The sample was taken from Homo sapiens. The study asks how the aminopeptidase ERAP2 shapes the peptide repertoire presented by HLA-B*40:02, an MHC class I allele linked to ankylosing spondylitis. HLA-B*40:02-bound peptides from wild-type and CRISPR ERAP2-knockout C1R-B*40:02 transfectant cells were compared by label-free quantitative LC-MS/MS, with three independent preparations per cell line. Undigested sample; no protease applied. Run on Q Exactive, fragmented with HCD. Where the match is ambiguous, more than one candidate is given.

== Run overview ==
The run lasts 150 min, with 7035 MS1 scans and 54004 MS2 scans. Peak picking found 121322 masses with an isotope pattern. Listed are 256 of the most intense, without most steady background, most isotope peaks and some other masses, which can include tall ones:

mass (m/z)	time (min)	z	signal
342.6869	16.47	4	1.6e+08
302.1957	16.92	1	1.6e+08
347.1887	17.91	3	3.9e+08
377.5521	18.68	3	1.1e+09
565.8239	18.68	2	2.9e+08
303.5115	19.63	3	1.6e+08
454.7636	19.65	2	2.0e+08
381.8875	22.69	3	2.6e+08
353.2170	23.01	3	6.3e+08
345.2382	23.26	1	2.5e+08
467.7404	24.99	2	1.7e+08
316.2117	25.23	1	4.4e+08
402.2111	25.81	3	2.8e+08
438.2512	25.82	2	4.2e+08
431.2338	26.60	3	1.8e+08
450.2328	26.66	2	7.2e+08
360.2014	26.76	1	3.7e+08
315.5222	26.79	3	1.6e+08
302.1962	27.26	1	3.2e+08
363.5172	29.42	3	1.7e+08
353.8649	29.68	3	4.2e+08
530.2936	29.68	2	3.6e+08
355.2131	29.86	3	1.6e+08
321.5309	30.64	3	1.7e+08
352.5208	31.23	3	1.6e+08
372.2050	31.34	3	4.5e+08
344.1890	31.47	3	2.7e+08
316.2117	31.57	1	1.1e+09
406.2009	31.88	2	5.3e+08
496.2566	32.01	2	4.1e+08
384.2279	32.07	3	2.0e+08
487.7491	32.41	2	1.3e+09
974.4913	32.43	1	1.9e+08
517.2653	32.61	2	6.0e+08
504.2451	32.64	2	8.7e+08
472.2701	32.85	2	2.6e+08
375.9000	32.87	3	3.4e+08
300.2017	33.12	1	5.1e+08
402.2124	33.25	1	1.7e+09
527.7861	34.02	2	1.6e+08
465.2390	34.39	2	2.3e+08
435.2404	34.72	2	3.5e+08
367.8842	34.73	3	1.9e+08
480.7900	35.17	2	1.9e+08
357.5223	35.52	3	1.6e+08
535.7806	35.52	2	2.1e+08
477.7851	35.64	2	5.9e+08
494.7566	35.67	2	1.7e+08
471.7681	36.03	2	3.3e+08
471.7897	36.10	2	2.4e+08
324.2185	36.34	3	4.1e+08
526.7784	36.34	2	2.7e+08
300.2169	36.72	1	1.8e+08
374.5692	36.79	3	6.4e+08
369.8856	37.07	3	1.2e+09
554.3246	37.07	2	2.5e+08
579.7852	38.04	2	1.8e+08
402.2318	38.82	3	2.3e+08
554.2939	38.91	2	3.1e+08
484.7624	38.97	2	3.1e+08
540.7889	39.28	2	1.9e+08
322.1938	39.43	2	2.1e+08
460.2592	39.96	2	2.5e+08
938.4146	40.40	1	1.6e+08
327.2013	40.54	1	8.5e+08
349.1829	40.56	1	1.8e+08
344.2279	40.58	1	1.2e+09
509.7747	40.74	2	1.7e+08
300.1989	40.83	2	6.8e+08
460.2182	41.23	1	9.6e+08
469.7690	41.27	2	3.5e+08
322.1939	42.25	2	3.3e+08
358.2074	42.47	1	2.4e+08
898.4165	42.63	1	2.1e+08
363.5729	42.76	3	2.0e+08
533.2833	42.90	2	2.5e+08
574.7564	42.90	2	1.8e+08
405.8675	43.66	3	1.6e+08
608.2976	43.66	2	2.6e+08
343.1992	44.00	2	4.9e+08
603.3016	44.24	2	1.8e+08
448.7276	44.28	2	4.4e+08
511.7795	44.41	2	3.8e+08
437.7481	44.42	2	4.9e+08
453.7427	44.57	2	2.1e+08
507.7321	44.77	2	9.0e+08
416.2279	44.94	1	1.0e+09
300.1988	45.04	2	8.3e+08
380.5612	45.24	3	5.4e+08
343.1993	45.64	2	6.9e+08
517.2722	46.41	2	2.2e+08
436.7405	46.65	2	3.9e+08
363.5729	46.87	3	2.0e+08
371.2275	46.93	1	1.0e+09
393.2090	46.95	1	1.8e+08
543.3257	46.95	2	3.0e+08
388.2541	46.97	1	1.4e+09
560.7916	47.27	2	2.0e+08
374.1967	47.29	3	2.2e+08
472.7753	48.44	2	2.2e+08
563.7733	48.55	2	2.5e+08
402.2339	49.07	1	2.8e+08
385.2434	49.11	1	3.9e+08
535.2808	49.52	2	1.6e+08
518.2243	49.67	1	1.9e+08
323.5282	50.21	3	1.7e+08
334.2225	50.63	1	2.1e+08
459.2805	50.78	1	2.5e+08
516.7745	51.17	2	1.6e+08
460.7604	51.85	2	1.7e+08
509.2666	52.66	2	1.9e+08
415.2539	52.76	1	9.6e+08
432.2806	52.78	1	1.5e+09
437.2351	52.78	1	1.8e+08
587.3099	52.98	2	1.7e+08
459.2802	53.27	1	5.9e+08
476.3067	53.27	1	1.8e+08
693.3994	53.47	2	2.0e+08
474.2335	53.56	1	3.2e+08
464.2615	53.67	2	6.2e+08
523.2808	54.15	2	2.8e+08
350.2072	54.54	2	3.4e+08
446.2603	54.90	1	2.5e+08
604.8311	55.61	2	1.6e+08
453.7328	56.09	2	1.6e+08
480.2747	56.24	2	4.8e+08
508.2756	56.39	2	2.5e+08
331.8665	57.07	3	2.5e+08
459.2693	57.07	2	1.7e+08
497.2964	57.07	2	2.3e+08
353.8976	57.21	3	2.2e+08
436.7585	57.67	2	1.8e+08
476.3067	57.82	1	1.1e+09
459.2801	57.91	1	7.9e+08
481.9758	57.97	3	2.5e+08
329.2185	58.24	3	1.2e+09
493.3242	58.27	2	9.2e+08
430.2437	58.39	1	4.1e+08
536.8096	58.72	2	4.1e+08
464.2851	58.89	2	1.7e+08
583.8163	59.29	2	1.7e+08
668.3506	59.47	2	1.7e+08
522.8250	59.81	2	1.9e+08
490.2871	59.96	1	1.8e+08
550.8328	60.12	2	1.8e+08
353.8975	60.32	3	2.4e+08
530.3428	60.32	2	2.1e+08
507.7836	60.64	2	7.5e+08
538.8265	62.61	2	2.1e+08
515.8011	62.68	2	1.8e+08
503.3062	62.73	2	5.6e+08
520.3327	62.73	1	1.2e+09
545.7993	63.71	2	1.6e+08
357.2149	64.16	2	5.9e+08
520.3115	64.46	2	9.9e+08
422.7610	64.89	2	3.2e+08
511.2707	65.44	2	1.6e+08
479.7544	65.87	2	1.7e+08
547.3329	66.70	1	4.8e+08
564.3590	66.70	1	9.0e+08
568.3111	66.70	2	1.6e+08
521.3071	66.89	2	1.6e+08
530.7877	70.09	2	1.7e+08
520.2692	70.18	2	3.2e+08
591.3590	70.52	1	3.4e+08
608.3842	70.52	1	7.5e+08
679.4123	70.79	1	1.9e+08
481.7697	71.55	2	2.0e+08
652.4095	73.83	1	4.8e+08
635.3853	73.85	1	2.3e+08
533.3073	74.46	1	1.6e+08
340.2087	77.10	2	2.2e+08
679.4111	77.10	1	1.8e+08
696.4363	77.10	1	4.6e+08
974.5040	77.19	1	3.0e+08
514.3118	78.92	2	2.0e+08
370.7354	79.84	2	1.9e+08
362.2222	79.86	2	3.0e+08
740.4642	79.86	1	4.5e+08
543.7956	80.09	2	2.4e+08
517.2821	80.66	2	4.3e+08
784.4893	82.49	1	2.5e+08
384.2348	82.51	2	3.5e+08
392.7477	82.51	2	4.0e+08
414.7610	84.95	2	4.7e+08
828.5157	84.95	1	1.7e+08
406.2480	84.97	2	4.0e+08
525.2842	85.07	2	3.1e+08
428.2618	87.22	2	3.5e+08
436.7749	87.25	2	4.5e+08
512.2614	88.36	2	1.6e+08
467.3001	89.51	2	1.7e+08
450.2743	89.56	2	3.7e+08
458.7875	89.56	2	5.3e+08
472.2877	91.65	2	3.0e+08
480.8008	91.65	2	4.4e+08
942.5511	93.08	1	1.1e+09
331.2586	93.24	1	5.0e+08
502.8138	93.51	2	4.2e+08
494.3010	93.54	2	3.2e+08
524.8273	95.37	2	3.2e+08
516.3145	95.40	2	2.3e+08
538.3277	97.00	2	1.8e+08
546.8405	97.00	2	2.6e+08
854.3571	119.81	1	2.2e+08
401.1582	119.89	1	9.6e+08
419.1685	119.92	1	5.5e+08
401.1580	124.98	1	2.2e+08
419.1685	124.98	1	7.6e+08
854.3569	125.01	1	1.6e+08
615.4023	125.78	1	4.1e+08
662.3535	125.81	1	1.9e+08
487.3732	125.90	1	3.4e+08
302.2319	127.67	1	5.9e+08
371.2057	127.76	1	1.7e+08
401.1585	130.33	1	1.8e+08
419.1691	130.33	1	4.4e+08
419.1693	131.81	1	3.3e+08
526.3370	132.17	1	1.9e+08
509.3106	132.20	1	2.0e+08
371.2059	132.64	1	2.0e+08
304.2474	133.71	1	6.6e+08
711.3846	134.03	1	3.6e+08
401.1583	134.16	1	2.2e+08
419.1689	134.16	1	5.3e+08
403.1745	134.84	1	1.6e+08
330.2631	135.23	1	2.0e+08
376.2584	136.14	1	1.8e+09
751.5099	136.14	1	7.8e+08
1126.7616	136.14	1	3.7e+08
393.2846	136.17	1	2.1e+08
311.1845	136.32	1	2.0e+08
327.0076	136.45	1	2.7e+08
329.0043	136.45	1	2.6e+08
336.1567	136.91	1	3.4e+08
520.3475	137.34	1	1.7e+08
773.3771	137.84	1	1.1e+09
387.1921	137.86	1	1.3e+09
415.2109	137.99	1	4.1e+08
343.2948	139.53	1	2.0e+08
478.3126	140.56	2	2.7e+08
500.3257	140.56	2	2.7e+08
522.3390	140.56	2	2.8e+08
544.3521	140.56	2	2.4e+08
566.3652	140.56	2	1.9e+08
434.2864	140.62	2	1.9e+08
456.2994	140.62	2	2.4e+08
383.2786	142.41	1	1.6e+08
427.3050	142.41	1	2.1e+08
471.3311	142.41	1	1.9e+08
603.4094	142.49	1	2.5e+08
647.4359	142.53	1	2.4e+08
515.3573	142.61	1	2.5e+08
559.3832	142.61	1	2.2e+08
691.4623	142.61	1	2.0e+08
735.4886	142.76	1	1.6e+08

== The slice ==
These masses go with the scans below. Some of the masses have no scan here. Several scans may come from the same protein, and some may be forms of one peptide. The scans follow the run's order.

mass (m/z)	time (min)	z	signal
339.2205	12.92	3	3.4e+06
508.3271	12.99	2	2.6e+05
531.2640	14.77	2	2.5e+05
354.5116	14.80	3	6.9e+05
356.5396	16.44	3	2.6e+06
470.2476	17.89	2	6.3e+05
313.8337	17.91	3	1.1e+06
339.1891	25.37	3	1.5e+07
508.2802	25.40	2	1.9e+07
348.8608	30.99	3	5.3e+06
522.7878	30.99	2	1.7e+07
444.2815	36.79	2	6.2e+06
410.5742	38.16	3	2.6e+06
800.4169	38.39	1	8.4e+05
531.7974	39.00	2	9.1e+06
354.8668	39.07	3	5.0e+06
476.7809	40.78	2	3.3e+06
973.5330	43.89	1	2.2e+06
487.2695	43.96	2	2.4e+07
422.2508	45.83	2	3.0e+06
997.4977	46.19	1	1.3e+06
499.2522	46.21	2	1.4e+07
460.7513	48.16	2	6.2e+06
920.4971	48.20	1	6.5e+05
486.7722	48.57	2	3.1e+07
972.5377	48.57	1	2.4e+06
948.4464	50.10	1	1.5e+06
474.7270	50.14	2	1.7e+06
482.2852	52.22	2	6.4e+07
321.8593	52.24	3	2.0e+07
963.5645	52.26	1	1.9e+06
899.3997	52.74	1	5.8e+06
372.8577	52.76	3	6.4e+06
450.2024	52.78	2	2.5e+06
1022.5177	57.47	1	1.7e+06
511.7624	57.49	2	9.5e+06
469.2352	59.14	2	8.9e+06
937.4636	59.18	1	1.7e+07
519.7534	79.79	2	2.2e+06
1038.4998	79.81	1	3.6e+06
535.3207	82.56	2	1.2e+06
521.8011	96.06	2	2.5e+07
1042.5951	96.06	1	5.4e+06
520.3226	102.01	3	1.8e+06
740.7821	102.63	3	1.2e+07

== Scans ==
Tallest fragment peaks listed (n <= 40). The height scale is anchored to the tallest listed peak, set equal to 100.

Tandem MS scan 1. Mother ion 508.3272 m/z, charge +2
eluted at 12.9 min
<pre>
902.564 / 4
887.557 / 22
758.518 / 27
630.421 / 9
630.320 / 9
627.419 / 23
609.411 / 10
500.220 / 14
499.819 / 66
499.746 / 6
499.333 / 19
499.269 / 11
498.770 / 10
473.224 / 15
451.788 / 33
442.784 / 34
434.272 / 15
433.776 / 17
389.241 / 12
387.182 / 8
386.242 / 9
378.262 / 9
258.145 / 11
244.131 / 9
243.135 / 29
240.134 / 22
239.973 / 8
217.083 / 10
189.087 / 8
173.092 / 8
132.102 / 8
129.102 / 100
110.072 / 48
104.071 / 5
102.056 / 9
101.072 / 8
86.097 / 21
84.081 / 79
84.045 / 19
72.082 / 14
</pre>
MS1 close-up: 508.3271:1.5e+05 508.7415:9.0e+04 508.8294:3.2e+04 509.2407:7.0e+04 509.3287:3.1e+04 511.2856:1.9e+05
Candidates: {"KEKKIKEL": "confident"}
Source protein: Plectin (PLEC, Q15149) (or a close relative)
Identified fragments:
84.045 → imm. E-H2O
84.081 → imm. K-NH3
86.097 → imm. L/I
102.056 → imm. E
132.102 → y1
240.134 → b2-H2O
243.135 → y2-H2O
258.145 → b2
378.262 → b6 2+
386.242 → b3
389.241 → y3
433.776 → b7-H2O 2+
434.272 → b7-NH3 2+
442.784 → b7 2+
499.819 → prec-NH3 2+
609.411 → b5-H2O
627.419 → b5
630.421 → y5
758.518 → y6
887.557 → y7

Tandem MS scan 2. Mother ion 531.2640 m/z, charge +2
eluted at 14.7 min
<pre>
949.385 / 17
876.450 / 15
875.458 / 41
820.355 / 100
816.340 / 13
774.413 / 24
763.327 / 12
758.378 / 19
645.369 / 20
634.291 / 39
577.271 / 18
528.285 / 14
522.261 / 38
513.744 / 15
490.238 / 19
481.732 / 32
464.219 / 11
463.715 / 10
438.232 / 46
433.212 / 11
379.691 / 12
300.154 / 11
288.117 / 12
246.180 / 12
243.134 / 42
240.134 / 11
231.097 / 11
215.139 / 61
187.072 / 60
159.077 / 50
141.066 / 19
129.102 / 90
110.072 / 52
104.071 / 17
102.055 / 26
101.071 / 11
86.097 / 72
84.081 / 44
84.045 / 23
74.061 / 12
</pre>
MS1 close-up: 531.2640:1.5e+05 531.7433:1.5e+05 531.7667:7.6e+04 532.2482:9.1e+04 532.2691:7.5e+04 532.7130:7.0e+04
Candidates: {"GETENREKV": "confident"}
Source protein: Centrosomal protein of 55 kDa (CEP55, Q53EZ4)
Identified fragments:
74.061 → imm. T
84.045 → imm. E-H2O
84.081 → imm. K-NH3
102.055 → imm. E
159.077 → a2
187.072 → b2
246.180 → y2
288.117 → b3
438.232 → y7 2+
463.715 → b8-H2O 2+
464.219 → b8-NH3 2+
522.261 → prec-H2O 2+
528.285 → int NREK
645.369 → y5
774.413 → y6
816.340 → b7
875.458 → y7

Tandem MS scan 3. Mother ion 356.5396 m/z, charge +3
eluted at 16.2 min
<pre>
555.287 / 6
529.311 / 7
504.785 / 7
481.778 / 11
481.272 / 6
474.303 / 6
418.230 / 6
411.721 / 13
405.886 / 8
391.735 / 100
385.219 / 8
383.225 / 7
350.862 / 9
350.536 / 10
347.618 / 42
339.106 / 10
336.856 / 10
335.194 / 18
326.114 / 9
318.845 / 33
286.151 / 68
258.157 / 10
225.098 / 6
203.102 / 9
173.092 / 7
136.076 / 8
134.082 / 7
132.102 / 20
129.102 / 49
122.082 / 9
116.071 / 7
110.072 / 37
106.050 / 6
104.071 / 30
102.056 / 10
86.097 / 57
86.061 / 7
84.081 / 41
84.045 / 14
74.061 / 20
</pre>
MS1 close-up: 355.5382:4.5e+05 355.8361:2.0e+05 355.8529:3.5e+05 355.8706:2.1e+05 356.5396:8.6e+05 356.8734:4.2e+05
Candidates: not identified

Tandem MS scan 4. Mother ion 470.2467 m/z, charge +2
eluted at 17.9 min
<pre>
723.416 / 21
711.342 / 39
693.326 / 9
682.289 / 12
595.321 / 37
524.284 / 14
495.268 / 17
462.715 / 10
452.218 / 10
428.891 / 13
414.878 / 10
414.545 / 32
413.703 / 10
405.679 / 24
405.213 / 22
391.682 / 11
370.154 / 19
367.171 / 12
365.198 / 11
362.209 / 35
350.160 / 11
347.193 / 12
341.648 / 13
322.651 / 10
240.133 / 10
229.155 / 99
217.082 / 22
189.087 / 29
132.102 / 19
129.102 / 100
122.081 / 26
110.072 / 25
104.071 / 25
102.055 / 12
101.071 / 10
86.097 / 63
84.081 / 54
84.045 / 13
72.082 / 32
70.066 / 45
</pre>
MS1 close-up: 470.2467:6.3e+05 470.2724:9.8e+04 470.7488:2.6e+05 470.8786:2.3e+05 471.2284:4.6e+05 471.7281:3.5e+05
Candidates: {"SEKAGTHPL": "confident"}
Source protein: Signaling lymphocytic activation molecule (SLAMF1, Q13291)
Identified fragments:
70.066 → imm. P
84.045 → imm. E-H2O
84.081 → imm. K-NH3
86.097 → imm. L/I
102.055 → imm. E
110.072 → imm. H
132.102 → y1
189.087 → a2
217.082 → b2
229.155 → y2
362.209 → y7 2+
367.171 → int AGTH
524.284 → y5
595.321 → y6
693.326 → b7-H2O
711.342 → b7
723.416 → y7

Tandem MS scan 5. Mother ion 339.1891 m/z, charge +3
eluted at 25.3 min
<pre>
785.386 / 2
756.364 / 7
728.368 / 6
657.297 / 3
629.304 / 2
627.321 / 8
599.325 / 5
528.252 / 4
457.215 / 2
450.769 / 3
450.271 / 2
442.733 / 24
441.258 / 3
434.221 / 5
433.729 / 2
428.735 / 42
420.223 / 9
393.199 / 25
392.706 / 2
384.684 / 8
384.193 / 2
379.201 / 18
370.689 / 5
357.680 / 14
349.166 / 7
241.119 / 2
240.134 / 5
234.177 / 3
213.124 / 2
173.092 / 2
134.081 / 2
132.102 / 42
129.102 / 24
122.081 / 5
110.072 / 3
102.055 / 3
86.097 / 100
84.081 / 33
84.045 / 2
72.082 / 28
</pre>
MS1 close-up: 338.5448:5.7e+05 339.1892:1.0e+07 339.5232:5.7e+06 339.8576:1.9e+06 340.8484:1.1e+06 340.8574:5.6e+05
Candidates: {"KEGENRAVI": "probable"}
Source protein: Actin-related protein 2/3 complex subunit 2 (ARPC2, O15144)
Identified fragments:
72.082 → imm. V
84.045 → imm. E-H2O
84.081 → imm. K-NH3
86.097 → imm. L/I
102.055 → imm. E
132.102 → y1
240.134 → b2-H2O
241.119 → b2-NH3
349.166 → b6-NH3 2+
357.680 → b6 2+
384.193 → b7-H2O 2+
384.684 → b7-NH3 2+
393.199 → b7 2+
433.729 → b8-H2O 2+
434.221 → b8-NH3 2+
441.258 → int NRAV
442.733 → b8 2+
457.215 → int GENR
785.386 → b7

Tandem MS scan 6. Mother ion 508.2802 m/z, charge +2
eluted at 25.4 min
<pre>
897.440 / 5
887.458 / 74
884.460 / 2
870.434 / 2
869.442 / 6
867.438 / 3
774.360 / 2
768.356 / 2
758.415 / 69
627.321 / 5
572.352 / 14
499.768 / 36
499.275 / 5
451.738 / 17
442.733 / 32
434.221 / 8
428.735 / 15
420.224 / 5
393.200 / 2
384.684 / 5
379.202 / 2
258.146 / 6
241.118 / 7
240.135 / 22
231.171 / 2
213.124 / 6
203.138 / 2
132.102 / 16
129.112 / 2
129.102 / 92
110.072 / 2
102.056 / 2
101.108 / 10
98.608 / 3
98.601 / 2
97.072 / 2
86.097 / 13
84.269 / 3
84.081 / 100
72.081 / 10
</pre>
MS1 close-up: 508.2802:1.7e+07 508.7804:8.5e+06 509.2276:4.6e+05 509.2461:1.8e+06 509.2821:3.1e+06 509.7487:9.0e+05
The same neutral mass as scan 5, at another charge and at about the same time. Shared peaks include scan 5's b7 2+, b8 2+ and y1.
Candidates: {"KEGENRAVI": "confident"}
Source protein: Actin-related protein 2/3 complex subunit 2 (ARPC2, O15144)
Identified fragments:
72.081 → imm. V
84.081 → imm. K-NH3
86.097 → imm. L/I
101.108 → a1
102.056 → imm. E
129.112 → imm. R
132.102 → y1
231.171 → y2
240.135 → b2-H2O
241.118 → b2-NH3
258.146 → b2
384.684 → b7-NH3 2+
393.200 → b7 2+
434.221 → b8-NH3 2+
442.733 → b8 2+
499.275 → prec-H2O 2+
499.768 → prec-NH3 2+
572.352 → y5
758.415 → y7
867.438 → b8-NH3
869.442 → y8-H2O
870.434 → y8-NH3
884.460 → b8
887.458 → y8

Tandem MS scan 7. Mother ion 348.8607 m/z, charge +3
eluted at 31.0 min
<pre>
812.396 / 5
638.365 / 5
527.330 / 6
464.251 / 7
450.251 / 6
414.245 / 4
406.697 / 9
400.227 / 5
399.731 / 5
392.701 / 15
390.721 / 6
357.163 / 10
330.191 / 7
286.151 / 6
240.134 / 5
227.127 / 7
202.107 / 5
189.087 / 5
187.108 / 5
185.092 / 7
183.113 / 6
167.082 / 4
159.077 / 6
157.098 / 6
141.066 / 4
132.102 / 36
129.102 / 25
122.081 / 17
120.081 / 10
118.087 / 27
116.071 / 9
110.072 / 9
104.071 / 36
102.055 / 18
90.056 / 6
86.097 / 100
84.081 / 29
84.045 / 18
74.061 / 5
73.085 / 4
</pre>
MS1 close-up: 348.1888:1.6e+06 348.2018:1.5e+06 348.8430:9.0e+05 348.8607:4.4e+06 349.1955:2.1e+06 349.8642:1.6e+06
Candidates: {"REKLPSSEV": "confident"}
Source protein: TRAF-interacting protein with FHA domain-containing protein A (TIFA, Q96CG3)
Identified fragments:
84.045 → imm. E-H2O
84.081 → imm. K-NH3
86.097 → imm. L/I
102.055 → imm. E
118.087 → y1
286.151 → b2
390.721 → b7-H2O 2+
399.731 → b7 2+
414.245 → b3
464.251 → b8 2+
527.330 → b4

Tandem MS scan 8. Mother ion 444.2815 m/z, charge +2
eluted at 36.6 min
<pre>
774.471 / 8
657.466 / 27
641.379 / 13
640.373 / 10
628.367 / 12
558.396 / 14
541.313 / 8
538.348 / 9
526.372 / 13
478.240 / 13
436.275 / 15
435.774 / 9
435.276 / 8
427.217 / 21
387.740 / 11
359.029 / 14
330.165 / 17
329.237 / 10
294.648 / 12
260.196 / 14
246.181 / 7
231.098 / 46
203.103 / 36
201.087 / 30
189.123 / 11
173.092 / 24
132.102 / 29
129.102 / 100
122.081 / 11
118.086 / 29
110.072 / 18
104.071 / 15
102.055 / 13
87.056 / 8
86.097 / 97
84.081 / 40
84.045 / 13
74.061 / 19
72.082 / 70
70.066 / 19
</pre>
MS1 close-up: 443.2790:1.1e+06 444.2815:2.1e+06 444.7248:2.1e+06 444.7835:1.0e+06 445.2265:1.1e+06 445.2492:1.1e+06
Candidates: {"TEVKAVKL": "probable"}
Source protein: WD repeat domain phosphoinositide-interacting protein 3 (WDR45B, Q5MNZ6)
Identified fragments:
72.082 → imm. V
74.061 → a1
84.045 → imm. E-H2O
84.081 → imm. K-NH3
86.097 → imm. L/I
102.055 → imm. E
132.102 → y1
203.103 → a2
231.098 → b2
260.196 → y2
329.237 → y6 2+
330.165 → b3
435.276 → prec-H2O 2+
558.396 → y5
628.367 → b6
657.466 → y6

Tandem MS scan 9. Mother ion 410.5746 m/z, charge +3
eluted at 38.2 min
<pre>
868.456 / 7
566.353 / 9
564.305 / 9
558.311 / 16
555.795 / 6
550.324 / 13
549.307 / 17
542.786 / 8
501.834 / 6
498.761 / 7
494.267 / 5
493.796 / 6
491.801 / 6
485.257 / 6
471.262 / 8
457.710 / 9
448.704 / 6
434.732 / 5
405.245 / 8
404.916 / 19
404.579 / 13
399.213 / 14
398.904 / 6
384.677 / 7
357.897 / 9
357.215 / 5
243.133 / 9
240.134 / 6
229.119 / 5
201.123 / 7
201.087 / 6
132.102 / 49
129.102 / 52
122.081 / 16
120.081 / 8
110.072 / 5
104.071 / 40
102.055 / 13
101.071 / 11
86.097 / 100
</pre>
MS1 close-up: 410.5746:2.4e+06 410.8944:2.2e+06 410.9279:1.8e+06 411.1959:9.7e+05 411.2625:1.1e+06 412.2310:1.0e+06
Candidates: {"VEKVEKNGTII": "unlikely", "KEVVEKGVQTL": "unlikely"}
Different peptides fit this precursor.
Identified fragments under the best match:
86.097 → imm. L/I
102.055 → imm. E
132.102 → y1
201.123 → a2
229.119 → b2
357.215 → b3
404.579 → prec-H2O 3+
404.916 → prec-H2O 3+ 13C

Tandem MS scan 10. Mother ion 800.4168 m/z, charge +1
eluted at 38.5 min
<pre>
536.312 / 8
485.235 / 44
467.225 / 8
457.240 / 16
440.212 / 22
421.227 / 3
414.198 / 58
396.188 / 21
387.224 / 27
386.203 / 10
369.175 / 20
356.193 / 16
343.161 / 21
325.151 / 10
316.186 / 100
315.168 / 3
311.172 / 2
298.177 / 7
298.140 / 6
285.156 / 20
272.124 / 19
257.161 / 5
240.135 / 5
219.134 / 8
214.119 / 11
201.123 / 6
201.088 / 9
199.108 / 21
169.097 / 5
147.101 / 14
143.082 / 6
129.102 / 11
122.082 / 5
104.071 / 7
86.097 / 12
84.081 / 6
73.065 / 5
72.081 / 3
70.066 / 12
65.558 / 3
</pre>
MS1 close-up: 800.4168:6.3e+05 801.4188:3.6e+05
Candidates: {"AEAAAAPSL": "possible", "AEAAAAPTV": "possible"}
Different peptides fit this precursor.
Source protein: WD repeat- and FYVE domain-containing protein 4 (WDFY4, Q6ZS81), if the peptide is right
Identified fragments under the best match:
70.066 → imm. P
86.097 → imm. L/I
143.082 → int AA
169.097 → int AP
201.088 → b2
201.123 → y2-H2O
214.119 → int AAA
219.134 → y2
240.135 → int AAP
272.124 → b3
285.156 → int AAAA
298.177 → y3-H2O
311.172 → int AAAP
315.168 → a4
316.186 → y3
325.151 → b4-H2O
343.161 → b4
386.203 → a5
387.224 → y4
396.188 → b5-H2O
414.198 → b5
457.240 → a6
467.225 → b6-H2O
485.235 → b6

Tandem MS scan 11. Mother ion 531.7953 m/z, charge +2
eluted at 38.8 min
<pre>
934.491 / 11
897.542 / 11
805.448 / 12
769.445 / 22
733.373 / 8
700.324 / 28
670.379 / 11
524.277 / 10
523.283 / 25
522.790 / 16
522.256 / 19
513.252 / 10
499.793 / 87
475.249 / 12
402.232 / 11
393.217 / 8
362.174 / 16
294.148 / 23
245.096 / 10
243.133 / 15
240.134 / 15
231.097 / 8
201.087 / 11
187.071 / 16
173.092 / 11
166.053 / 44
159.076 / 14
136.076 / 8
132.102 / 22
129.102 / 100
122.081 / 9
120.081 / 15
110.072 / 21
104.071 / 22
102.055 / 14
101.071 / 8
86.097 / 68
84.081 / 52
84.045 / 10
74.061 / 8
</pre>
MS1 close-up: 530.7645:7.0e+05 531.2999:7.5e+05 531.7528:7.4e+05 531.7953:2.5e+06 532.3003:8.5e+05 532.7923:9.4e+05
Candidates: {"KEGLEIVKM[+15.9949]": "confident"}
Source protein: X-ray repair cross-complementing protein 5 (XRCC5, P13010)
Identified fragments:
84.045 → imm. E-H2O
84.081 → imm. K-NH3
86.097 → imm. L/I
102.055 → imm. E
166.053 → y1
240.134 → b2-H2O
294.148 → y2
393.217 → y3
522.790 → prec-H2O 2+
523.283 → prec-NH3 2+
670.379 → b6
769.445 → b7
805.448 → y7
897.542 → b8
934.491 → y8

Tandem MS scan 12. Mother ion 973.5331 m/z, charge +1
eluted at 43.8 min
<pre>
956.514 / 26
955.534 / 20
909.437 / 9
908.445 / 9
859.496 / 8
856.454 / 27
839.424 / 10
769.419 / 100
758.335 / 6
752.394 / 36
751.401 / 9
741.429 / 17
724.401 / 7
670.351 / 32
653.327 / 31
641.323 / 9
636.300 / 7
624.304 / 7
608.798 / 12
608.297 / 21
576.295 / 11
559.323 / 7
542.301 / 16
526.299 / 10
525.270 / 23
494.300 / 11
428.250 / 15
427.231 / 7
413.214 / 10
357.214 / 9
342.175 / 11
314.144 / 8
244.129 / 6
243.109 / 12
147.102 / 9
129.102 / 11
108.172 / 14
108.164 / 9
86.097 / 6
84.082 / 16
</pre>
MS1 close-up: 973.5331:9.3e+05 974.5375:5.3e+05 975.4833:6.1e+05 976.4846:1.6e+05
Candidates: {"KDLANQVSV": "confident"}
Source protein: Nuclear receptor coactivator 4 (NCOA4, Q13772)
Identified fragments:
84.082 → imm. K-NH3
86.097 → imm. L/I
243.109 → int NQ
244.129 → b2
314.144 → int ANQ
342.175 → int NQV
357.214 → b3
413.214 → int ANQV
427.231 → int LANQ
428.250 → b4
525.270 → b5-NH3
653.327 → b6-NH3
670.351 → b6
741.429 → a7
752.394 → b7-NH3
769.419 → b7
839.424 → b8-NH3
856.454 → b8
956.514 → prec-NH3

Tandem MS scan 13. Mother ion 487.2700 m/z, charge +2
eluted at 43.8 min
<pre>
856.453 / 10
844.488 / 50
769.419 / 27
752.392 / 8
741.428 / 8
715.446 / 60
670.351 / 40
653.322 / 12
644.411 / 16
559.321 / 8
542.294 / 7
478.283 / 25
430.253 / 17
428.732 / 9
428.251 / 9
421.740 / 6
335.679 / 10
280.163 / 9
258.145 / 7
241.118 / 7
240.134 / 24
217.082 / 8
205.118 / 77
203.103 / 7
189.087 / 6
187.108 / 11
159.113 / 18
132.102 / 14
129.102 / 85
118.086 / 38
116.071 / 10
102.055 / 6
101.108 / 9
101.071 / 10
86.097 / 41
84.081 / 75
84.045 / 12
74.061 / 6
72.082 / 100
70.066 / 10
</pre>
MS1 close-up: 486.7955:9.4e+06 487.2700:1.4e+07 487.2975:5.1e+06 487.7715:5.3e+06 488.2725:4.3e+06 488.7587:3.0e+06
Same neutral mass as scan 12, in a different charge state and at about the same time. Shared peaks include that scan's b4, b6, b7 and b8.
Candidates: {"KDLANQVSV": "confident"}
Source protein: Nuclear receptor coactivator 4 (NCOA4, Q13772)
Identified fragments:
72.082 → imm. V
84.045 → imm. Q-NH3
84.081 → imm. K-NH3
86.097 → imm. L/I
101.071 → imm. Q
101.108 → a1
118.086 → y1
187.108 → y2-H2O
205.118 → y2
335.679 → b6 2+
428.251 → b4
428.732 → b8 2+
542.294 → b5
653.322 → b6-NH3
670.351 → b6
741.428 → a7
752.392 → b7-NH3
769.419 → b7
856.453 → b8

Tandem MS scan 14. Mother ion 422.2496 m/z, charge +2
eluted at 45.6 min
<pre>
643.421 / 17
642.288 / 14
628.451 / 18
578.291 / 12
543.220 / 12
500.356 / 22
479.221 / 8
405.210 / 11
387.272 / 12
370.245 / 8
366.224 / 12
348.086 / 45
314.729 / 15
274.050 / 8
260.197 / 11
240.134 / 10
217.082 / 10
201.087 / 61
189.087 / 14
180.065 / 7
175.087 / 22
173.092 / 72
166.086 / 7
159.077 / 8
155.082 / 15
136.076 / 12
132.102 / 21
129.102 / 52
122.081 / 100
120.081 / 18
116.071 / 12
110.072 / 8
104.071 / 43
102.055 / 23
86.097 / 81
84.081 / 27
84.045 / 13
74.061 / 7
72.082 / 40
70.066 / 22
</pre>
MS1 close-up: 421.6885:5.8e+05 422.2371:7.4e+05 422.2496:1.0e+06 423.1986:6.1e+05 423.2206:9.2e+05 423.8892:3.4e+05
Candidates: {"AEAALQKL": "probable"}
Source protein: WD repeat-containing protein 35 (WDR35, Q9P2L0)
Identified fragments:
84.045 → imm. E-H2O
84.081 → imm. K-NH3
86.097 → imm. L/I
102.055 → imm. E
132.102 → y1
173.092 → a2
201.087 → b2
260.197 → y2
370.245 → y3-H2O
643.421 → y6

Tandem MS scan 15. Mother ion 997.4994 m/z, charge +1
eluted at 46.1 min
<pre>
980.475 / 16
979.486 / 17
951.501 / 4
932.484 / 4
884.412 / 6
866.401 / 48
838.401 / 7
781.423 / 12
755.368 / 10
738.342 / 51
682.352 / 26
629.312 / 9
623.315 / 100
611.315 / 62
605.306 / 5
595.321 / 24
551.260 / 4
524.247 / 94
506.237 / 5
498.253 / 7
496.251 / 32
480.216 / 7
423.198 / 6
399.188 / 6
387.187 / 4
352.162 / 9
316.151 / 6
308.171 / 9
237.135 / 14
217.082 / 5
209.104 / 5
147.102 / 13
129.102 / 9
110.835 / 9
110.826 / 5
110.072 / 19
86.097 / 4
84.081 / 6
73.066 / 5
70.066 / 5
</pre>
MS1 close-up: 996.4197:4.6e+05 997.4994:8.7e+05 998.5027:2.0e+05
Candidates: {"SEVAHVDQL": "confident"}
Source protein: Histone-lysine N-methyltransferase SETDB1 (SETDB1, Q15047)
Identified fragments:
86.097 → imm. L/I
110.072 → imm. H
209.104 → int AH
217.082 → b2
237.135 → int HV
308.171 → int VAH
316.151 → b3
352.162 → int HVD
387.187 → b4
423.198 → int AHVD
496.251 → a5
506.237 → b5-H2O
524.247 → b5
595.321 → a6
605.306 → b6-H2O
611.315 → y5
623.315 → b6
682.352 → y6
738.342 → b7
781.423 → y7
838.401 → a8
866.401 → b8
979.486 → prec-H2O
980.475 → prec-NH3

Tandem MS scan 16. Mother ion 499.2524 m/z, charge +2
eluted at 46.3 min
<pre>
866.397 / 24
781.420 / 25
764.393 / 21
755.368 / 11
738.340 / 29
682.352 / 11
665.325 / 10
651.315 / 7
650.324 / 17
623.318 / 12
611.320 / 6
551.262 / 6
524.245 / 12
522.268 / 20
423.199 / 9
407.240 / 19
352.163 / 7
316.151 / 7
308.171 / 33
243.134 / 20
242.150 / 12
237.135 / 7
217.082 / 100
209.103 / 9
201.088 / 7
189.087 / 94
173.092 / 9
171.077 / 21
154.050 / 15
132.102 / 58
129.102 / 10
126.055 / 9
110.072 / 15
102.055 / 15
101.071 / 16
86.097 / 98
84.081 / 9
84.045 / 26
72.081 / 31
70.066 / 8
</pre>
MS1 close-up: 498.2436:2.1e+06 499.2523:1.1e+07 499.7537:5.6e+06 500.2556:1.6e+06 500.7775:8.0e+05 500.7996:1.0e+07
Same neutral mass as scan 15, at another charge and at about the same time. Shared peaks include that scan's b3, b5, b6, b7, b8, y5, y6 and y7.
Candidates: {"SEVAHVDQL": "confident"}
Source protein: Histone-lysine N-methyltransferase SETDB1 (SETDB1, Q15047)
Identified fragments:
72.081 → imm. V
84.045 → imm. E-H2O
86.097 → imm. L/I
101.071 → imm. Q
102.055 → imm. E
110.072 → imm. H
132.102 → y1
189.087 → a2
209.103 → int AH
217.082 → b2
237.135 → int HV
242.150 → y2-H2O
243.134 → y2-NH3
308.171 → int VAH
316.151 → b3
352.163 → int HVD
407.240 → int VAHV
423.199 → int AHVD
524.245 → b5
611.320 → y5
623.318 → b6
665.325 → y6-NH3
682.352 → y6
738.340 → b7
764.393 → y7-NH3
781.420 → y7
866.397 → b8

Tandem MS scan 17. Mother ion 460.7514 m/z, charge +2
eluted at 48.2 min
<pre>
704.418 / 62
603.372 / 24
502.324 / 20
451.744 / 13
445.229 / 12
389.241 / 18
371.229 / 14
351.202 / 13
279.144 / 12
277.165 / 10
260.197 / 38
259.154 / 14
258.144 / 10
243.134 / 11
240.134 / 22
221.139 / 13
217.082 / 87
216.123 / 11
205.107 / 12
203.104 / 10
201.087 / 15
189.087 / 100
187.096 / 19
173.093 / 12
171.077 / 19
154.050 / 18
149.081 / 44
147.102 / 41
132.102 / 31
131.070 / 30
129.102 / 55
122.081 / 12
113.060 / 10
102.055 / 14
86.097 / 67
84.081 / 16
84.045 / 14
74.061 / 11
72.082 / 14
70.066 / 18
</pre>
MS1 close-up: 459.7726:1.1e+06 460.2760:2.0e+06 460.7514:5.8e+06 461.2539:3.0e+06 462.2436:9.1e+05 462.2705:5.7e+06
Candidates: {"SETTLEKL": "probable", "TSETLEKL": "unlikely"}
Different peptides fit this precursor.
Source protein: Centrosomal protein of 55 kDa (CEP55, Q53EZ4)
Identified fragments under the best match:
74.061 → imm. T
84.045 → imm. E-H2O
84.081 → imm. K-NH3
86.097 → imm. L/I
102.055 → imm. E
132.102 → y1
189.087 → a2
203.104 → int TT
217.082 → b2
240.134 → int EK-H2O
243.134 → int LE
258.144 → int EK
260.197 → y2
371.229 → y3-H2O
389.241 → y3
445.229 → int ETTL
451.744 → prec-H2O 2+
502.324 → y4
603.372 → y5
704.418 → y6

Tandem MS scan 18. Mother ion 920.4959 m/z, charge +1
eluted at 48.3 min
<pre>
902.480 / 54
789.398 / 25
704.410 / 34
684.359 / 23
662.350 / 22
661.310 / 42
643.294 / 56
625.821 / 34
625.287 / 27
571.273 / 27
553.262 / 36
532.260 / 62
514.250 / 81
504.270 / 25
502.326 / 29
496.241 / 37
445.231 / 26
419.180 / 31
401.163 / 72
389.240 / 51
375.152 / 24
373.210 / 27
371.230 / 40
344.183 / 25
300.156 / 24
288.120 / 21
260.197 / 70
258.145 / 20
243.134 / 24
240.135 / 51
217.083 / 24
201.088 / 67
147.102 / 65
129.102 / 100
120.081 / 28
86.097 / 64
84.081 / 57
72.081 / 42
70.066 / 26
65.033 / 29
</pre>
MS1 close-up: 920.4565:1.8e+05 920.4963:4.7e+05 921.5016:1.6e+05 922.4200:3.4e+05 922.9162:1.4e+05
Same neutral mass as scan 17, at another charge and at about the same time. Shared peaks include scan 17's b2, y2, y3, y4 and y6.
Candidates: {"SETTLEKL": "confident"}
Source protein: Centrosomal protein of 55 kDa (CEP55, Q53EZ4)
Identified fragments:
84.081 → imm. K-NH3
86.097 → imm. L/I
217.083 → b2
240.135 → int EK-H2O
243.134 → int LE
258.145 → int EK
260.197 → y2
344.183 → int TLE
371.230 → y3-H2O
389.240 → y3
401.163 → b4-H2O
419.180 → b4
445.231 → int ETTL
502.326 → y4
504.270 → a5
514.250 → b5-H2O
532.260 → b5
643.294 → b6-H2O
661.310 → b6
704.410 → y6
789.398 → b7
902.480 → prec-H2O

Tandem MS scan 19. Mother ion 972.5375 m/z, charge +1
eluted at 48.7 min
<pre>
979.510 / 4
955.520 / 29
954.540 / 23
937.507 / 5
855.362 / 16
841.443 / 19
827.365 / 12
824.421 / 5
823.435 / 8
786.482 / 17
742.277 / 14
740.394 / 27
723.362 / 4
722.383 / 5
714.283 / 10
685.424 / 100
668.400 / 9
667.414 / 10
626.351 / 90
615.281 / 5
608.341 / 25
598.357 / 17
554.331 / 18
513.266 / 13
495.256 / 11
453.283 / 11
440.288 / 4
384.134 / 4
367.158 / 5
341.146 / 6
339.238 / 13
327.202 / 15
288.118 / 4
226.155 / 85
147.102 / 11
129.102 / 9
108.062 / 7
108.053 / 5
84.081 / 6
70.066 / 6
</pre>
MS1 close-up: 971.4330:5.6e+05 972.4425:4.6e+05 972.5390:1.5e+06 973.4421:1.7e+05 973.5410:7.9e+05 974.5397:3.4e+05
Candidates: {"GETPKINTL": "confident"}
Source protein: Interferon-inducible protein AIM2 (AIM2, O14862)
Identified fragments:
70.066 → imm. P
84.081 → imm. K-NH3
226.155 → int PK
288.118 → b3
327.202 → int TPK
339.238 → int PKI
367.158 → b4-H2O
440.288 → int TPKI
453.283 → int PKIN
495.256 → b5-H2O
513.266 → b5
554.331 → int PKINT
598.357 → a6
608.341 → b6-H2O
626.351 → b6
667.414 → y6-H2O
668.400 → y6-NH3
685.424 → y6
722.383 → b7-H2O
723.362 → b7-NH3
740.394 → b7
823.435 → b8-H2O
824.421 → b8-NH3
841.443 → b8
955.520 → prec-NH3

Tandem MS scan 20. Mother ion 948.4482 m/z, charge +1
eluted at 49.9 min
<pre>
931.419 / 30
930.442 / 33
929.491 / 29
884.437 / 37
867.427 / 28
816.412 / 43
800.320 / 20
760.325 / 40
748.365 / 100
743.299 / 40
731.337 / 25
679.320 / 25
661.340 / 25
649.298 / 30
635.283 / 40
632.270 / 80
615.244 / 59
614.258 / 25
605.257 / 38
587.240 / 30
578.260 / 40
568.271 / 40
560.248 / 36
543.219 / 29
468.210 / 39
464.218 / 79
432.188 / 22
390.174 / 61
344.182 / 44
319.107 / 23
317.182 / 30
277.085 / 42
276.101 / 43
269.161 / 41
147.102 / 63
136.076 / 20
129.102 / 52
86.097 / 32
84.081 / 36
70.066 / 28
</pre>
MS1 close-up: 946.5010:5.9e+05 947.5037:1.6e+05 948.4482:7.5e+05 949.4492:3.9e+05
Candidates: {"AELGNM[+15.9949]QGL": "confident"}
Source protein: Keratin, type II cytoskeletal 8 (KRT8, P05787) (or a close relative)
Identified fragments:
86.097 → imm. L/I
276.101 → int M[+15.9949]Q
317.182 → y3
319.107 → int GNM[+15.9949]
432.188 → int LGNM[+15.9949]
464.218 → y4
468.210 → b5-NH3
568.271 → b6-CH4SO
578.260 → y5
614.258 → b6-H2O
615.244 → b6-NH3
632.270 → b6
635.283 → y6
731.337 → y7-NH3
743.299 → b7-NH3
748.365 → y7
760.325 → b7
800.320 → b8-NH3
930.442 → prec-H2O
931.419 → prec-NH3

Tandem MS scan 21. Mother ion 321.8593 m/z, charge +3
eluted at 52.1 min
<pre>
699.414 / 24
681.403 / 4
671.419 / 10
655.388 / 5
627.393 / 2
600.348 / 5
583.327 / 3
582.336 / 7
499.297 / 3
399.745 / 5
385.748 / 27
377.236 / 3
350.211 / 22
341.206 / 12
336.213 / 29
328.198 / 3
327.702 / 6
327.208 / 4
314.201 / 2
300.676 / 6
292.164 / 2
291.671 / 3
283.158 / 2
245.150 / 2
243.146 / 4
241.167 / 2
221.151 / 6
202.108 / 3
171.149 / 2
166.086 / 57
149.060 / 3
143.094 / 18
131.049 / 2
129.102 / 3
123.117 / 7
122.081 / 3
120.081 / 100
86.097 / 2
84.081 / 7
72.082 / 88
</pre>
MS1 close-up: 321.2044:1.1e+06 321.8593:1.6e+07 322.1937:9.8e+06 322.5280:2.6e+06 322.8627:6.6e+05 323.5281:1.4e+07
Candidates: {"KDRVTVVF": "confident"}
Source protein: Actin-related protein 2/3 complex subunit 2 (ARPC2, O15144)
Identified fragments:
72.082 → imm. V
84.081 → imm. K-NH3
120.081 → imm. F
166.086 → y1
291.671 → b5-H2O 2+
292.164 → b5-NH3 2+
300.676 → b5 2+
341.206 → b6-H2O 2+
350.211 → b6 2+
399.745 → b7 2+
499.297 → b4
582.336 → b5-H2O
600.348 → b5
671.419 → a6
681.403 → b6-H2O
699.414 → b6

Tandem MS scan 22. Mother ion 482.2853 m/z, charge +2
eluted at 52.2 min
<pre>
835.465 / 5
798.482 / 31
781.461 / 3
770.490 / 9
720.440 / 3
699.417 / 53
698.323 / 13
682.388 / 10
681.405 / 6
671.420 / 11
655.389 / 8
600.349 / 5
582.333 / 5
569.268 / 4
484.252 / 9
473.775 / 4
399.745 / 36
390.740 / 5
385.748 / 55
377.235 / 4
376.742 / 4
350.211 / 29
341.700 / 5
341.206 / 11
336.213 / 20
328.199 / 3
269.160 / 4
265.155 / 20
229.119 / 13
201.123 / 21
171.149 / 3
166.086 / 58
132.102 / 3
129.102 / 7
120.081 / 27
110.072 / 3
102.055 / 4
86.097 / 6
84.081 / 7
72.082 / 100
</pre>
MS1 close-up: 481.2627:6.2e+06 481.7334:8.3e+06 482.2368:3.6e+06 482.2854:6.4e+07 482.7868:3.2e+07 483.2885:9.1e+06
Same neutral mass as scan 21, in a different charge state and at about the same time. Recurring here: scan 21's b5, b6, b6 2+, b7 2+ and y1.
Candidates: {"KDRVTVVF": "confident"}
Source protein: Actin-related protein 2/3 complex subunit 2 (ARPC2, O15144)
Identified fragments:
72.082 → imm. V
84.081 → imm. K-NH3
120.081 → imm. F
166.086 → y1
201.123 → int VT
265.155 → y2
341.206 → b6-H2O 2+
341.700 → b6-NH3 2+
350.211 → b6 2+
390.740 → b7-H2O 2+
399.745 → b7 2+
473.775 → prec-NH3 2+
582.333 → b5-H2O
600.349 → b5
671.420 → a6
681.405 → b6-H2O
682.388 → b6-NH3
699.417 → b6
720.440 → y6
770.490 → a7
781.461 → b7-NH3
798.482 → b7
835.465 → y7

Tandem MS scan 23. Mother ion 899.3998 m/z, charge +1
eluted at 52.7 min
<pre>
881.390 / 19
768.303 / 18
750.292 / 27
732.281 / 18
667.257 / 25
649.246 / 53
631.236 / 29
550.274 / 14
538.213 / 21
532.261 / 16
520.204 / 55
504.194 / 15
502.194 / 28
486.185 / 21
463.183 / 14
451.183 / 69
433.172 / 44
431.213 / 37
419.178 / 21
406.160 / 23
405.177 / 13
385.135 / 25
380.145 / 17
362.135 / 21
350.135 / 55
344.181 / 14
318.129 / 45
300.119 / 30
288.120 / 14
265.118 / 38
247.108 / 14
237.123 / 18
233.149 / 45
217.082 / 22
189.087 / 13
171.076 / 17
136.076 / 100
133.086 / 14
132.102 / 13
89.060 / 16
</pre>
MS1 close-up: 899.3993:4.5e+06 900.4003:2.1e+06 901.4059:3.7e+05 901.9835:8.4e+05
Candidates: {"ADYTSETL": "confident"}
Source protein: WD repeat- and FYVE domain-containing protein 4 (WDFY4, Q6ZS81)
Identified fragments:
132.102 → y1
136.076 → imm. Y
171.076 → int TS-H2O
189.087 → int TS
217.082 → int SE
233.149 → y2
237.123 → int YT-CO
247.108 → int YT-H2O
265.118 → int YT
300.119 → int TSE-H2O
318.129 → int TSE
344.181 → y3-H2O
350.135 → b3
362.135 → int DYT-H2O
380.145 → int DYT
419.178 → int TSET
431.213 → y4-H2O
433.172 → b4-H2O
451.183 → b4
520.204 → b5-H2O
532.261 → y5-H2O
538.213 → b5
550.274 → y5
649.246 → b6-H2O
667.257 → b6
750.292 → b7-H2O
768.303 → b7
881.390 → prec-H2O

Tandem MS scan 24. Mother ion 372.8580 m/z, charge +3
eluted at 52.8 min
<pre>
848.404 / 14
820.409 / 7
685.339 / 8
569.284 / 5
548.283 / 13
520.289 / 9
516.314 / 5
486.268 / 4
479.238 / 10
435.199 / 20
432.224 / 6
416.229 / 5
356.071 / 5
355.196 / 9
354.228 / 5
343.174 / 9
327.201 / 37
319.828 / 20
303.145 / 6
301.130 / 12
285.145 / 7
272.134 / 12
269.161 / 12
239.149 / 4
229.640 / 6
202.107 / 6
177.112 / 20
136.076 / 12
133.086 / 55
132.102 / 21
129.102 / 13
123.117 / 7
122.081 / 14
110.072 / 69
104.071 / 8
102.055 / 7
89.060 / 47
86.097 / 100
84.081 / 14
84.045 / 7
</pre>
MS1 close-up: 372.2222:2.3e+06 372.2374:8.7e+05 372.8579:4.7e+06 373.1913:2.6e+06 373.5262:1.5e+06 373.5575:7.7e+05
Candidates: {"RDYLHYHI": "confident"}
Source protein: Actin-related protein 2/3 complex subunit 2 (ARPC2, O15144)
Identified fragments:
86.097 → imm. L/I
110.072 → imm. H
132.102 → y1
136.076 → imm. Y
269.161 → y2
272.134 → b2
285.145 → y4 2+
301.130 → int HY
343.174 → b5 2+
432.224 → y3
435.199 → b3
520.289 → a4
548.283 → b4
569.284 → y4
685.339 → b5
820.409 → a6
848.404 → b6

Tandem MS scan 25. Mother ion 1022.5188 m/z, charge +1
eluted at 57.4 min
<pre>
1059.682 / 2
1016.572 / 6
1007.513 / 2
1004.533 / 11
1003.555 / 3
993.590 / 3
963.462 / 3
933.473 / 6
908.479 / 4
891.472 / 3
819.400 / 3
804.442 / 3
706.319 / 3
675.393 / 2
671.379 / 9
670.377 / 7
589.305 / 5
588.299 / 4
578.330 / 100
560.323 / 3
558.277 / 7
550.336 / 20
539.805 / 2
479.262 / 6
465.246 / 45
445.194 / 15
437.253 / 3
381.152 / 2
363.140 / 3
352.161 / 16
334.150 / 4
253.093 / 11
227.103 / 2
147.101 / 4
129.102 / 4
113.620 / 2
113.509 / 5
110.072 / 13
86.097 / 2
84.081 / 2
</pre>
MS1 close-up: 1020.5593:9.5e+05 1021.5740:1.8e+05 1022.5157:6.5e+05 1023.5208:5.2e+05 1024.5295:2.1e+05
Candidates: {"HDVLLPEEA": "confident"}
Source protein: Transmembrane protein 131 (TMEM131, Q92545)
Identified fragments:
86.097 → imm. L/I
110.072 → imm. H
227.103 → int PE
253.093 → b2
352.161 → b3
437.253 → a4
445.194 → y4
465.246 → b4
550.336 → a5
558.277 → y5
560.323 → b5-H2O
578.330 → b5
933.473 → b8

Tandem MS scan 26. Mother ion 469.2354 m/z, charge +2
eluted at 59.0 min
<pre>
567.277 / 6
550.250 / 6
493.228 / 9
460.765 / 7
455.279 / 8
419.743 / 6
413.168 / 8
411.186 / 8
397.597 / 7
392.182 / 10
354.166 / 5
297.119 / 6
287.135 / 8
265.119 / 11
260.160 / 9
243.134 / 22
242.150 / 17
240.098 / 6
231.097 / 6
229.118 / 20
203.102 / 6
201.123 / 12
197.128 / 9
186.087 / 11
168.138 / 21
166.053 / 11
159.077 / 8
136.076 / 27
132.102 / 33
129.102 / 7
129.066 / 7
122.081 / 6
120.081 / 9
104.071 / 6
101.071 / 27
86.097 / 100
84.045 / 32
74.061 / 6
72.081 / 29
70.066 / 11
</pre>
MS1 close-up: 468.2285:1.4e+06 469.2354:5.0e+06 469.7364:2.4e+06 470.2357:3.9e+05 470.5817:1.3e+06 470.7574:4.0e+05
Candidates: {"IDYTGQQL": "confident"}
Source protein: NADH dehydrogenase [ubiquinone] 1 alpha subcomplex subunit 8 (NDUFA8, P51970)
Identified fragments:
74.061 → imm. T
84.045 → imm. Q-NH3
86.097 → imm. L/I
101.071 → imm. Q
132.102 → y1
136.076 → imm. Y
159.077 → int TG
186.087 → int GQ
201.123 → a2
229.118 → b2
242.150 → y2-H2O
243.134 → y2-NH3
260.160 → y2
265.119 → int YT
287.135 → int TGQ
392.182 → b3
493.228 → b4
550.250 → b5

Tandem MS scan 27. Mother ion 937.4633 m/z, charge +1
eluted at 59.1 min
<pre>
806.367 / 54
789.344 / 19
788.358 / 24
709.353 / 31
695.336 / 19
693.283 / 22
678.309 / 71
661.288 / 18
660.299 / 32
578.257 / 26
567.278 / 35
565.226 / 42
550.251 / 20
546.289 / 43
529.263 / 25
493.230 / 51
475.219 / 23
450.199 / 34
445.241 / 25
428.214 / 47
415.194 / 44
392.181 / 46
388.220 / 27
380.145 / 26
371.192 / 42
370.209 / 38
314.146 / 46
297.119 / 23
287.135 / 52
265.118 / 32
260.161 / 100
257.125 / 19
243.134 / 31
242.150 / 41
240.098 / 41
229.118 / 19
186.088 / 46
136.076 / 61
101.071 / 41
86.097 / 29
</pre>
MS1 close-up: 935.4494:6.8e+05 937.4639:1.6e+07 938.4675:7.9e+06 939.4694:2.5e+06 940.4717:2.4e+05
Same neutral mass as scan 26, in a different charge state and at about the same time. The peaks in common include that scan's b2, b3, b4, b5 and y2.
Candidates: {"IDYTGQQL": "confident"}
Source protein: NADH dehydrogenase [ubiquinone] 1 alpha subcomplex subunit 8 (NDUFA8, P51970)
Identified fragments:
86.097 → imm. L/I
101.071 → imm. Q
136.076 → imm. Y
186.088 → int GQ
229.118 → b2
242.150 → y2-H2O
257.125 → int QQ
260.161 → y2
265.118 → int YT
287.135 → int TGQ
314.146 → int GQQ
370.209 → y3-H2O
380.145 → int DYT
388.220 → y3
392.181 → b3
415.194 → int TGQQ
428.214 → y4-NH3
445.241 → y4
450.199 → int YTGQ
475.219 → b4-H2O
493.230 → b4
529.263 → y5-NH3
546.289 → y5
550.251 → b5
660.299 → b6-H2O
661.288 → b6-NH3
678.309 → b6
709.353 → y6
788.358 → b7-H2O
789.344 → b7-NH3
806.367 → b7

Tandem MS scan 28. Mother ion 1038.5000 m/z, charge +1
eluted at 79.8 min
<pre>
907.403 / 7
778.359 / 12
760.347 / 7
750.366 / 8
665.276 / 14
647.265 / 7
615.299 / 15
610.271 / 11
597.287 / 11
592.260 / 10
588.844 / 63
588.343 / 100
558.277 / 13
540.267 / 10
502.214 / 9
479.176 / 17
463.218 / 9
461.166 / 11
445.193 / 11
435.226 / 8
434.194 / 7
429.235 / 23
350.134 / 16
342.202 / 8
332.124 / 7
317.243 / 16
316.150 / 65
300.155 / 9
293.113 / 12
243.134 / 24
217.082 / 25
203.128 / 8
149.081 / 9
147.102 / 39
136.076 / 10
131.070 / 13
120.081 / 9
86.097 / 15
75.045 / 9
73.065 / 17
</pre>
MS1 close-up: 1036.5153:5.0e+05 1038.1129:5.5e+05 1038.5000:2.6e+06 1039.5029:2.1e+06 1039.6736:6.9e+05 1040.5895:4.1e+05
Candidates: {"SEVIEGYEI": "confident"}
Source protein: T-complex protein 1 subunit theta (CCT8, P50990)
Identified fragments:
86.097 → imm. L/I
136.076 → imm. Y
217.082 → b2
243.134 → y2-H2O
300.155 → int IEG
316.150 → b3
332.124 → int EGY-H2O
342.202 → int EVI
350.134 → int EGY
429.235 → b4
463.218 → y4-H2O
479.176 → int EGYE
540.267 → b5-H2O
558.277 → b5
592.260 → y5-H2O
597.287 → b6-H2O
610.271 → y5
615.299 → b6
750.366 → a7
760.347 → b7-H2O
778.359 → b7
907.403 → b8

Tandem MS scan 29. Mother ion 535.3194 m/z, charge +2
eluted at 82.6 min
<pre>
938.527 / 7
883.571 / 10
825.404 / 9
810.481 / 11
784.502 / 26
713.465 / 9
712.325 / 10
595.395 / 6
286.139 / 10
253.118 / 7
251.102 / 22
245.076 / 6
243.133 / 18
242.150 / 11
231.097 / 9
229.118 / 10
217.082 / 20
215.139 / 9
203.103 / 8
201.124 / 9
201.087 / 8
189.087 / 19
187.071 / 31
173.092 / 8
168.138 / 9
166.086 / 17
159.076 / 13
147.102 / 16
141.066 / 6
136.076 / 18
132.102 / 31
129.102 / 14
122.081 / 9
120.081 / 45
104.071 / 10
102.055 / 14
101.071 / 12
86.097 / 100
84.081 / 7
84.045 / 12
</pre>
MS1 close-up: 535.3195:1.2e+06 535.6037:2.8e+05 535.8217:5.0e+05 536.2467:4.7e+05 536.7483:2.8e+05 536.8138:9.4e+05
Candidates: {"GEVAARLLQL": "probable"}
Source protein: PH domain leucine-rich repeat-containing protein phosphatase 1 (PHLPP1, O60346)
Identified fragments:
84.045 → imm. E-H2O
86.097 → imm. L/I
101.071 → imm. Q
102.055 → imm. E
132.102 → y1
159.076 → a2
187.071 → b2
201.124 → int EV-CO
229.118 → int EV
242.150 → y2-H2O
243.133 → y2-NH3
286.139 → b3
713.465 → y6
784.502 → y7
810.481 → b8
883.571 → y8

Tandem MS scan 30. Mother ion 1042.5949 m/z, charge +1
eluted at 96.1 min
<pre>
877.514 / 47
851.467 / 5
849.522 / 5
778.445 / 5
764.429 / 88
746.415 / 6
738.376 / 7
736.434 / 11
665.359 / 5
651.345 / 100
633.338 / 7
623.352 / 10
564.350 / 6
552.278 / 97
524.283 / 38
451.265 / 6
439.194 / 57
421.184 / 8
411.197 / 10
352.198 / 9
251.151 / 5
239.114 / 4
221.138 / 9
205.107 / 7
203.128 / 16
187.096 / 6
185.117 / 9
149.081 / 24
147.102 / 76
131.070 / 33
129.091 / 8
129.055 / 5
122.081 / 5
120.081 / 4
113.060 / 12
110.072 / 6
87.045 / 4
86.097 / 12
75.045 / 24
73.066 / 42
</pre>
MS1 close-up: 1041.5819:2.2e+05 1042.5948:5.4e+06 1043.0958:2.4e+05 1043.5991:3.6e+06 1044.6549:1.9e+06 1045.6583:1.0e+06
Candidates: {"AETHIVLLF": "confident"}
Source protein: Dolichyl-diphosphooligosaccharide--protein glycosyltransferase subunit MAGT1 (MAGT1, Q9H0U3)
Identified fragments:
86.097 → imm. L/I
110.072 → imm. H
120.081 → imm. F
239.114 → int TH
251.151 → int HI
352.198 → int THI
411.197 → a4
421.184 → b4-H2O
439.194 → b4
451.265 → int THIV
524.283 → a5
552.278 → b5
623.352 → a6
633.338 → b6-H2O
651.345 → b6
736.434 → a7
746.415 → b7-H2O
764.429 → b7
849.522 → a8
877.514 → b8

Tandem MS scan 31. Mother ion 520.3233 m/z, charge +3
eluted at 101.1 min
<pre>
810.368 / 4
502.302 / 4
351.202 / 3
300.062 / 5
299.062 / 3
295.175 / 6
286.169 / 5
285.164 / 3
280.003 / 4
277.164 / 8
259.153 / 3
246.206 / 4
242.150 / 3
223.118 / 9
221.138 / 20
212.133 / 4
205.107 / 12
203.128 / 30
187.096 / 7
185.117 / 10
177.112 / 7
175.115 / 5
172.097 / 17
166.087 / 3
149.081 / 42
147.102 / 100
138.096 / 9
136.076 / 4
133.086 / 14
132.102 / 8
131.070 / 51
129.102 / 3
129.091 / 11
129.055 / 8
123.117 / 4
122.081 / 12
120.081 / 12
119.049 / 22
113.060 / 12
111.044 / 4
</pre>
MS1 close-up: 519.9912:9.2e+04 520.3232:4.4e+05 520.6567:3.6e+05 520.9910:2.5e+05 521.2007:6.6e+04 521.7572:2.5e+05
Candidates: no confident match

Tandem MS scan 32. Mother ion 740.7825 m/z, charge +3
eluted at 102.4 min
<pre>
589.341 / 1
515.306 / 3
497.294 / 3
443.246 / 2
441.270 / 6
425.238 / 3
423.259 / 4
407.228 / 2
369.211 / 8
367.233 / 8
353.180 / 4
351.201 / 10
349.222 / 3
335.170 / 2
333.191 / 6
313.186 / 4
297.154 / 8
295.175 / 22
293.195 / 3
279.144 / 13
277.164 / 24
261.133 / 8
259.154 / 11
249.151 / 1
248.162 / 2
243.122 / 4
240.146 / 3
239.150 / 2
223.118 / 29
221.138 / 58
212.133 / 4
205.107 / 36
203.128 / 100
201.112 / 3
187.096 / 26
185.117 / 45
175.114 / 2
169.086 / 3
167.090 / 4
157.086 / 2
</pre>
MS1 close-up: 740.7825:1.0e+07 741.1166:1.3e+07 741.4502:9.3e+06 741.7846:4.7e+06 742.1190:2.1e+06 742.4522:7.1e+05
Candidates: not identified

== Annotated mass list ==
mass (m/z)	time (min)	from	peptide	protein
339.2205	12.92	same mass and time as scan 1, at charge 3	KEKKIKEL	PLEC (or a close relative)
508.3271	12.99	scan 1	KEKKIKEL	PLEC (or a close relative)
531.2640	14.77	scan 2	GETENREKV	CEP55
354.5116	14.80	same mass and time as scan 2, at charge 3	GETENREKV	CEP55
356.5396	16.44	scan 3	unlabelled	-
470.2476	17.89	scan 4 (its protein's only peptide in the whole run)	SEKAGTHPL	SLAMF1 (rests on one peptide)
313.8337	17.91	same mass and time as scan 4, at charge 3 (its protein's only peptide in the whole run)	SEKAGTHPL	SLAMF1 (rests on one peptide)
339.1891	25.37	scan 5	KEGENRAVI	ARPC2
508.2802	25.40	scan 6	KEGENRAVI	ARPC2
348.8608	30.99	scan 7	REKLPSSEV	TIFA
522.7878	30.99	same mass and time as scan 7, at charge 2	REKLPSSEV	TIFA
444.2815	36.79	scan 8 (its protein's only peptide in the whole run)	TEVKAVKL	WDR45B (rests on one peptide)
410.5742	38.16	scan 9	VEKVEKNGTII (only a guess)	-
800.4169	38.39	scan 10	AEAAAAPSL (uncertain)	WDFY4, if the peptide is right
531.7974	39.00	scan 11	KEGLEIVKM[+15.9949]	XRCC5
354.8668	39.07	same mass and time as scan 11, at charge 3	KEGLEIVKM[+15.9949]	XRCC5
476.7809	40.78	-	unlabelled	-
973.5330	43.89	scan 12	KDLANQVSV	NCOA4
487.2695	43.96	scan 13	KDLANQVSV	NCOA4
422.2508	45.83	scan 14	AEAALQKL	WDR35
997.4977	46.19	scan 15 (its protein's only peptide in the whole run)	SEVAHVDQL	SETDB1 (rests on one peptide)
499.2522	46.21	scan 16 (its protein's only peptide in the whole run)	SEVAHVDQL	SETDB1 (rests on one peptide)
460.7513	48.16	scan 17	SETTLEKL	CEP55
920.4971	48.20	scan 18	SETTLEKL	CEP55
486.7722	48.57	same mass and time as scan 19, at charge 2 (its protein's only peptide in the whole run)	GETPKINTL	AIM2 (rests on one peptide)
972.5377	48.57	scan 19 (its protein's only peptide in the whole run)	GETPKINTL	AIM2 (rests on one peptide)
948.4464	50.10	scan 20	AELGNM[+15.9949]QGL	KRT8 (or a close relative)
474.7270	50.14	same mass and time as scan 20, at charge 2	AELGNM[+15.9949]QGL	KRT8 (or a close relative)
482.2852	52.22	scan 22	KDRVTVVF	ARPC2
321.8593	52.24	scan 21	KDRVTVVF	ARPC2
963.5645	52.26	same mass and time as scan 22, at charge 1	KDRVTVVF	ARPC2
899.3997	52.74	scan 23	ADYTSETL	WDFY4
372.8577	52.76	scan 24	RDYLHYHI	ARPC2
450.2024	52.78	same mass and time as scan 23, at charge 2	ADYTSETL	WDFY4
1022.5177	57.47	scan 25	HDVLLPEEA	TMEM131
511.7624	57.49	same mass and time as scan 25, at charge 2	HDVLLPEEA	TMEM131
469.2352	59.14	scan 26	IDYTGQQL	NDUFA8
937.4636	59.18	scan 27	IDYTGQQL	NDUFA8
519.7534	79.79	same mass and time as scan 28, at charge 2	SEVIEGYEI	CCT8
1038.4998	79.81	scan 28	SEVIEGYEI	CCT8
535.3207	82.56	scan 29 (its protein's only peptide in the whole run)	GEVAARLLQL	PHLPP1 (rests on one peptide)
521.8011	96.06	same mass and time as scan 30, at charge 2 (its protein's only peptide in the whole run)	AETHIVLLF	MAGT1 (rests on one peptide)
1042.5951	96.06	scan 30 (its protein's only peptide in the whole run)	AETHIVLLF	MAGT1 (rests on one peptide)
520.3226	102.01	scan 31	unlabelled	-
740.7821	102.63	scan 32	unlabelled	-

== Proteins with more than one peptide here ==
- Scans 2, 17 and 18: 2 peptides of Centrosomal protein of 55 kDa (CEP55, Q53EZ4). These scans cover residues 23-30 and 414-422 of its 464 residues.
- Scans 5, 6, 21, 22 and 24: 3 peptides of Actin-related protein 2/3 complex subunit 2 (ARPC2, O15144). These scans cover residues 136-144, 158-165 and 248-255 of its 300 residues.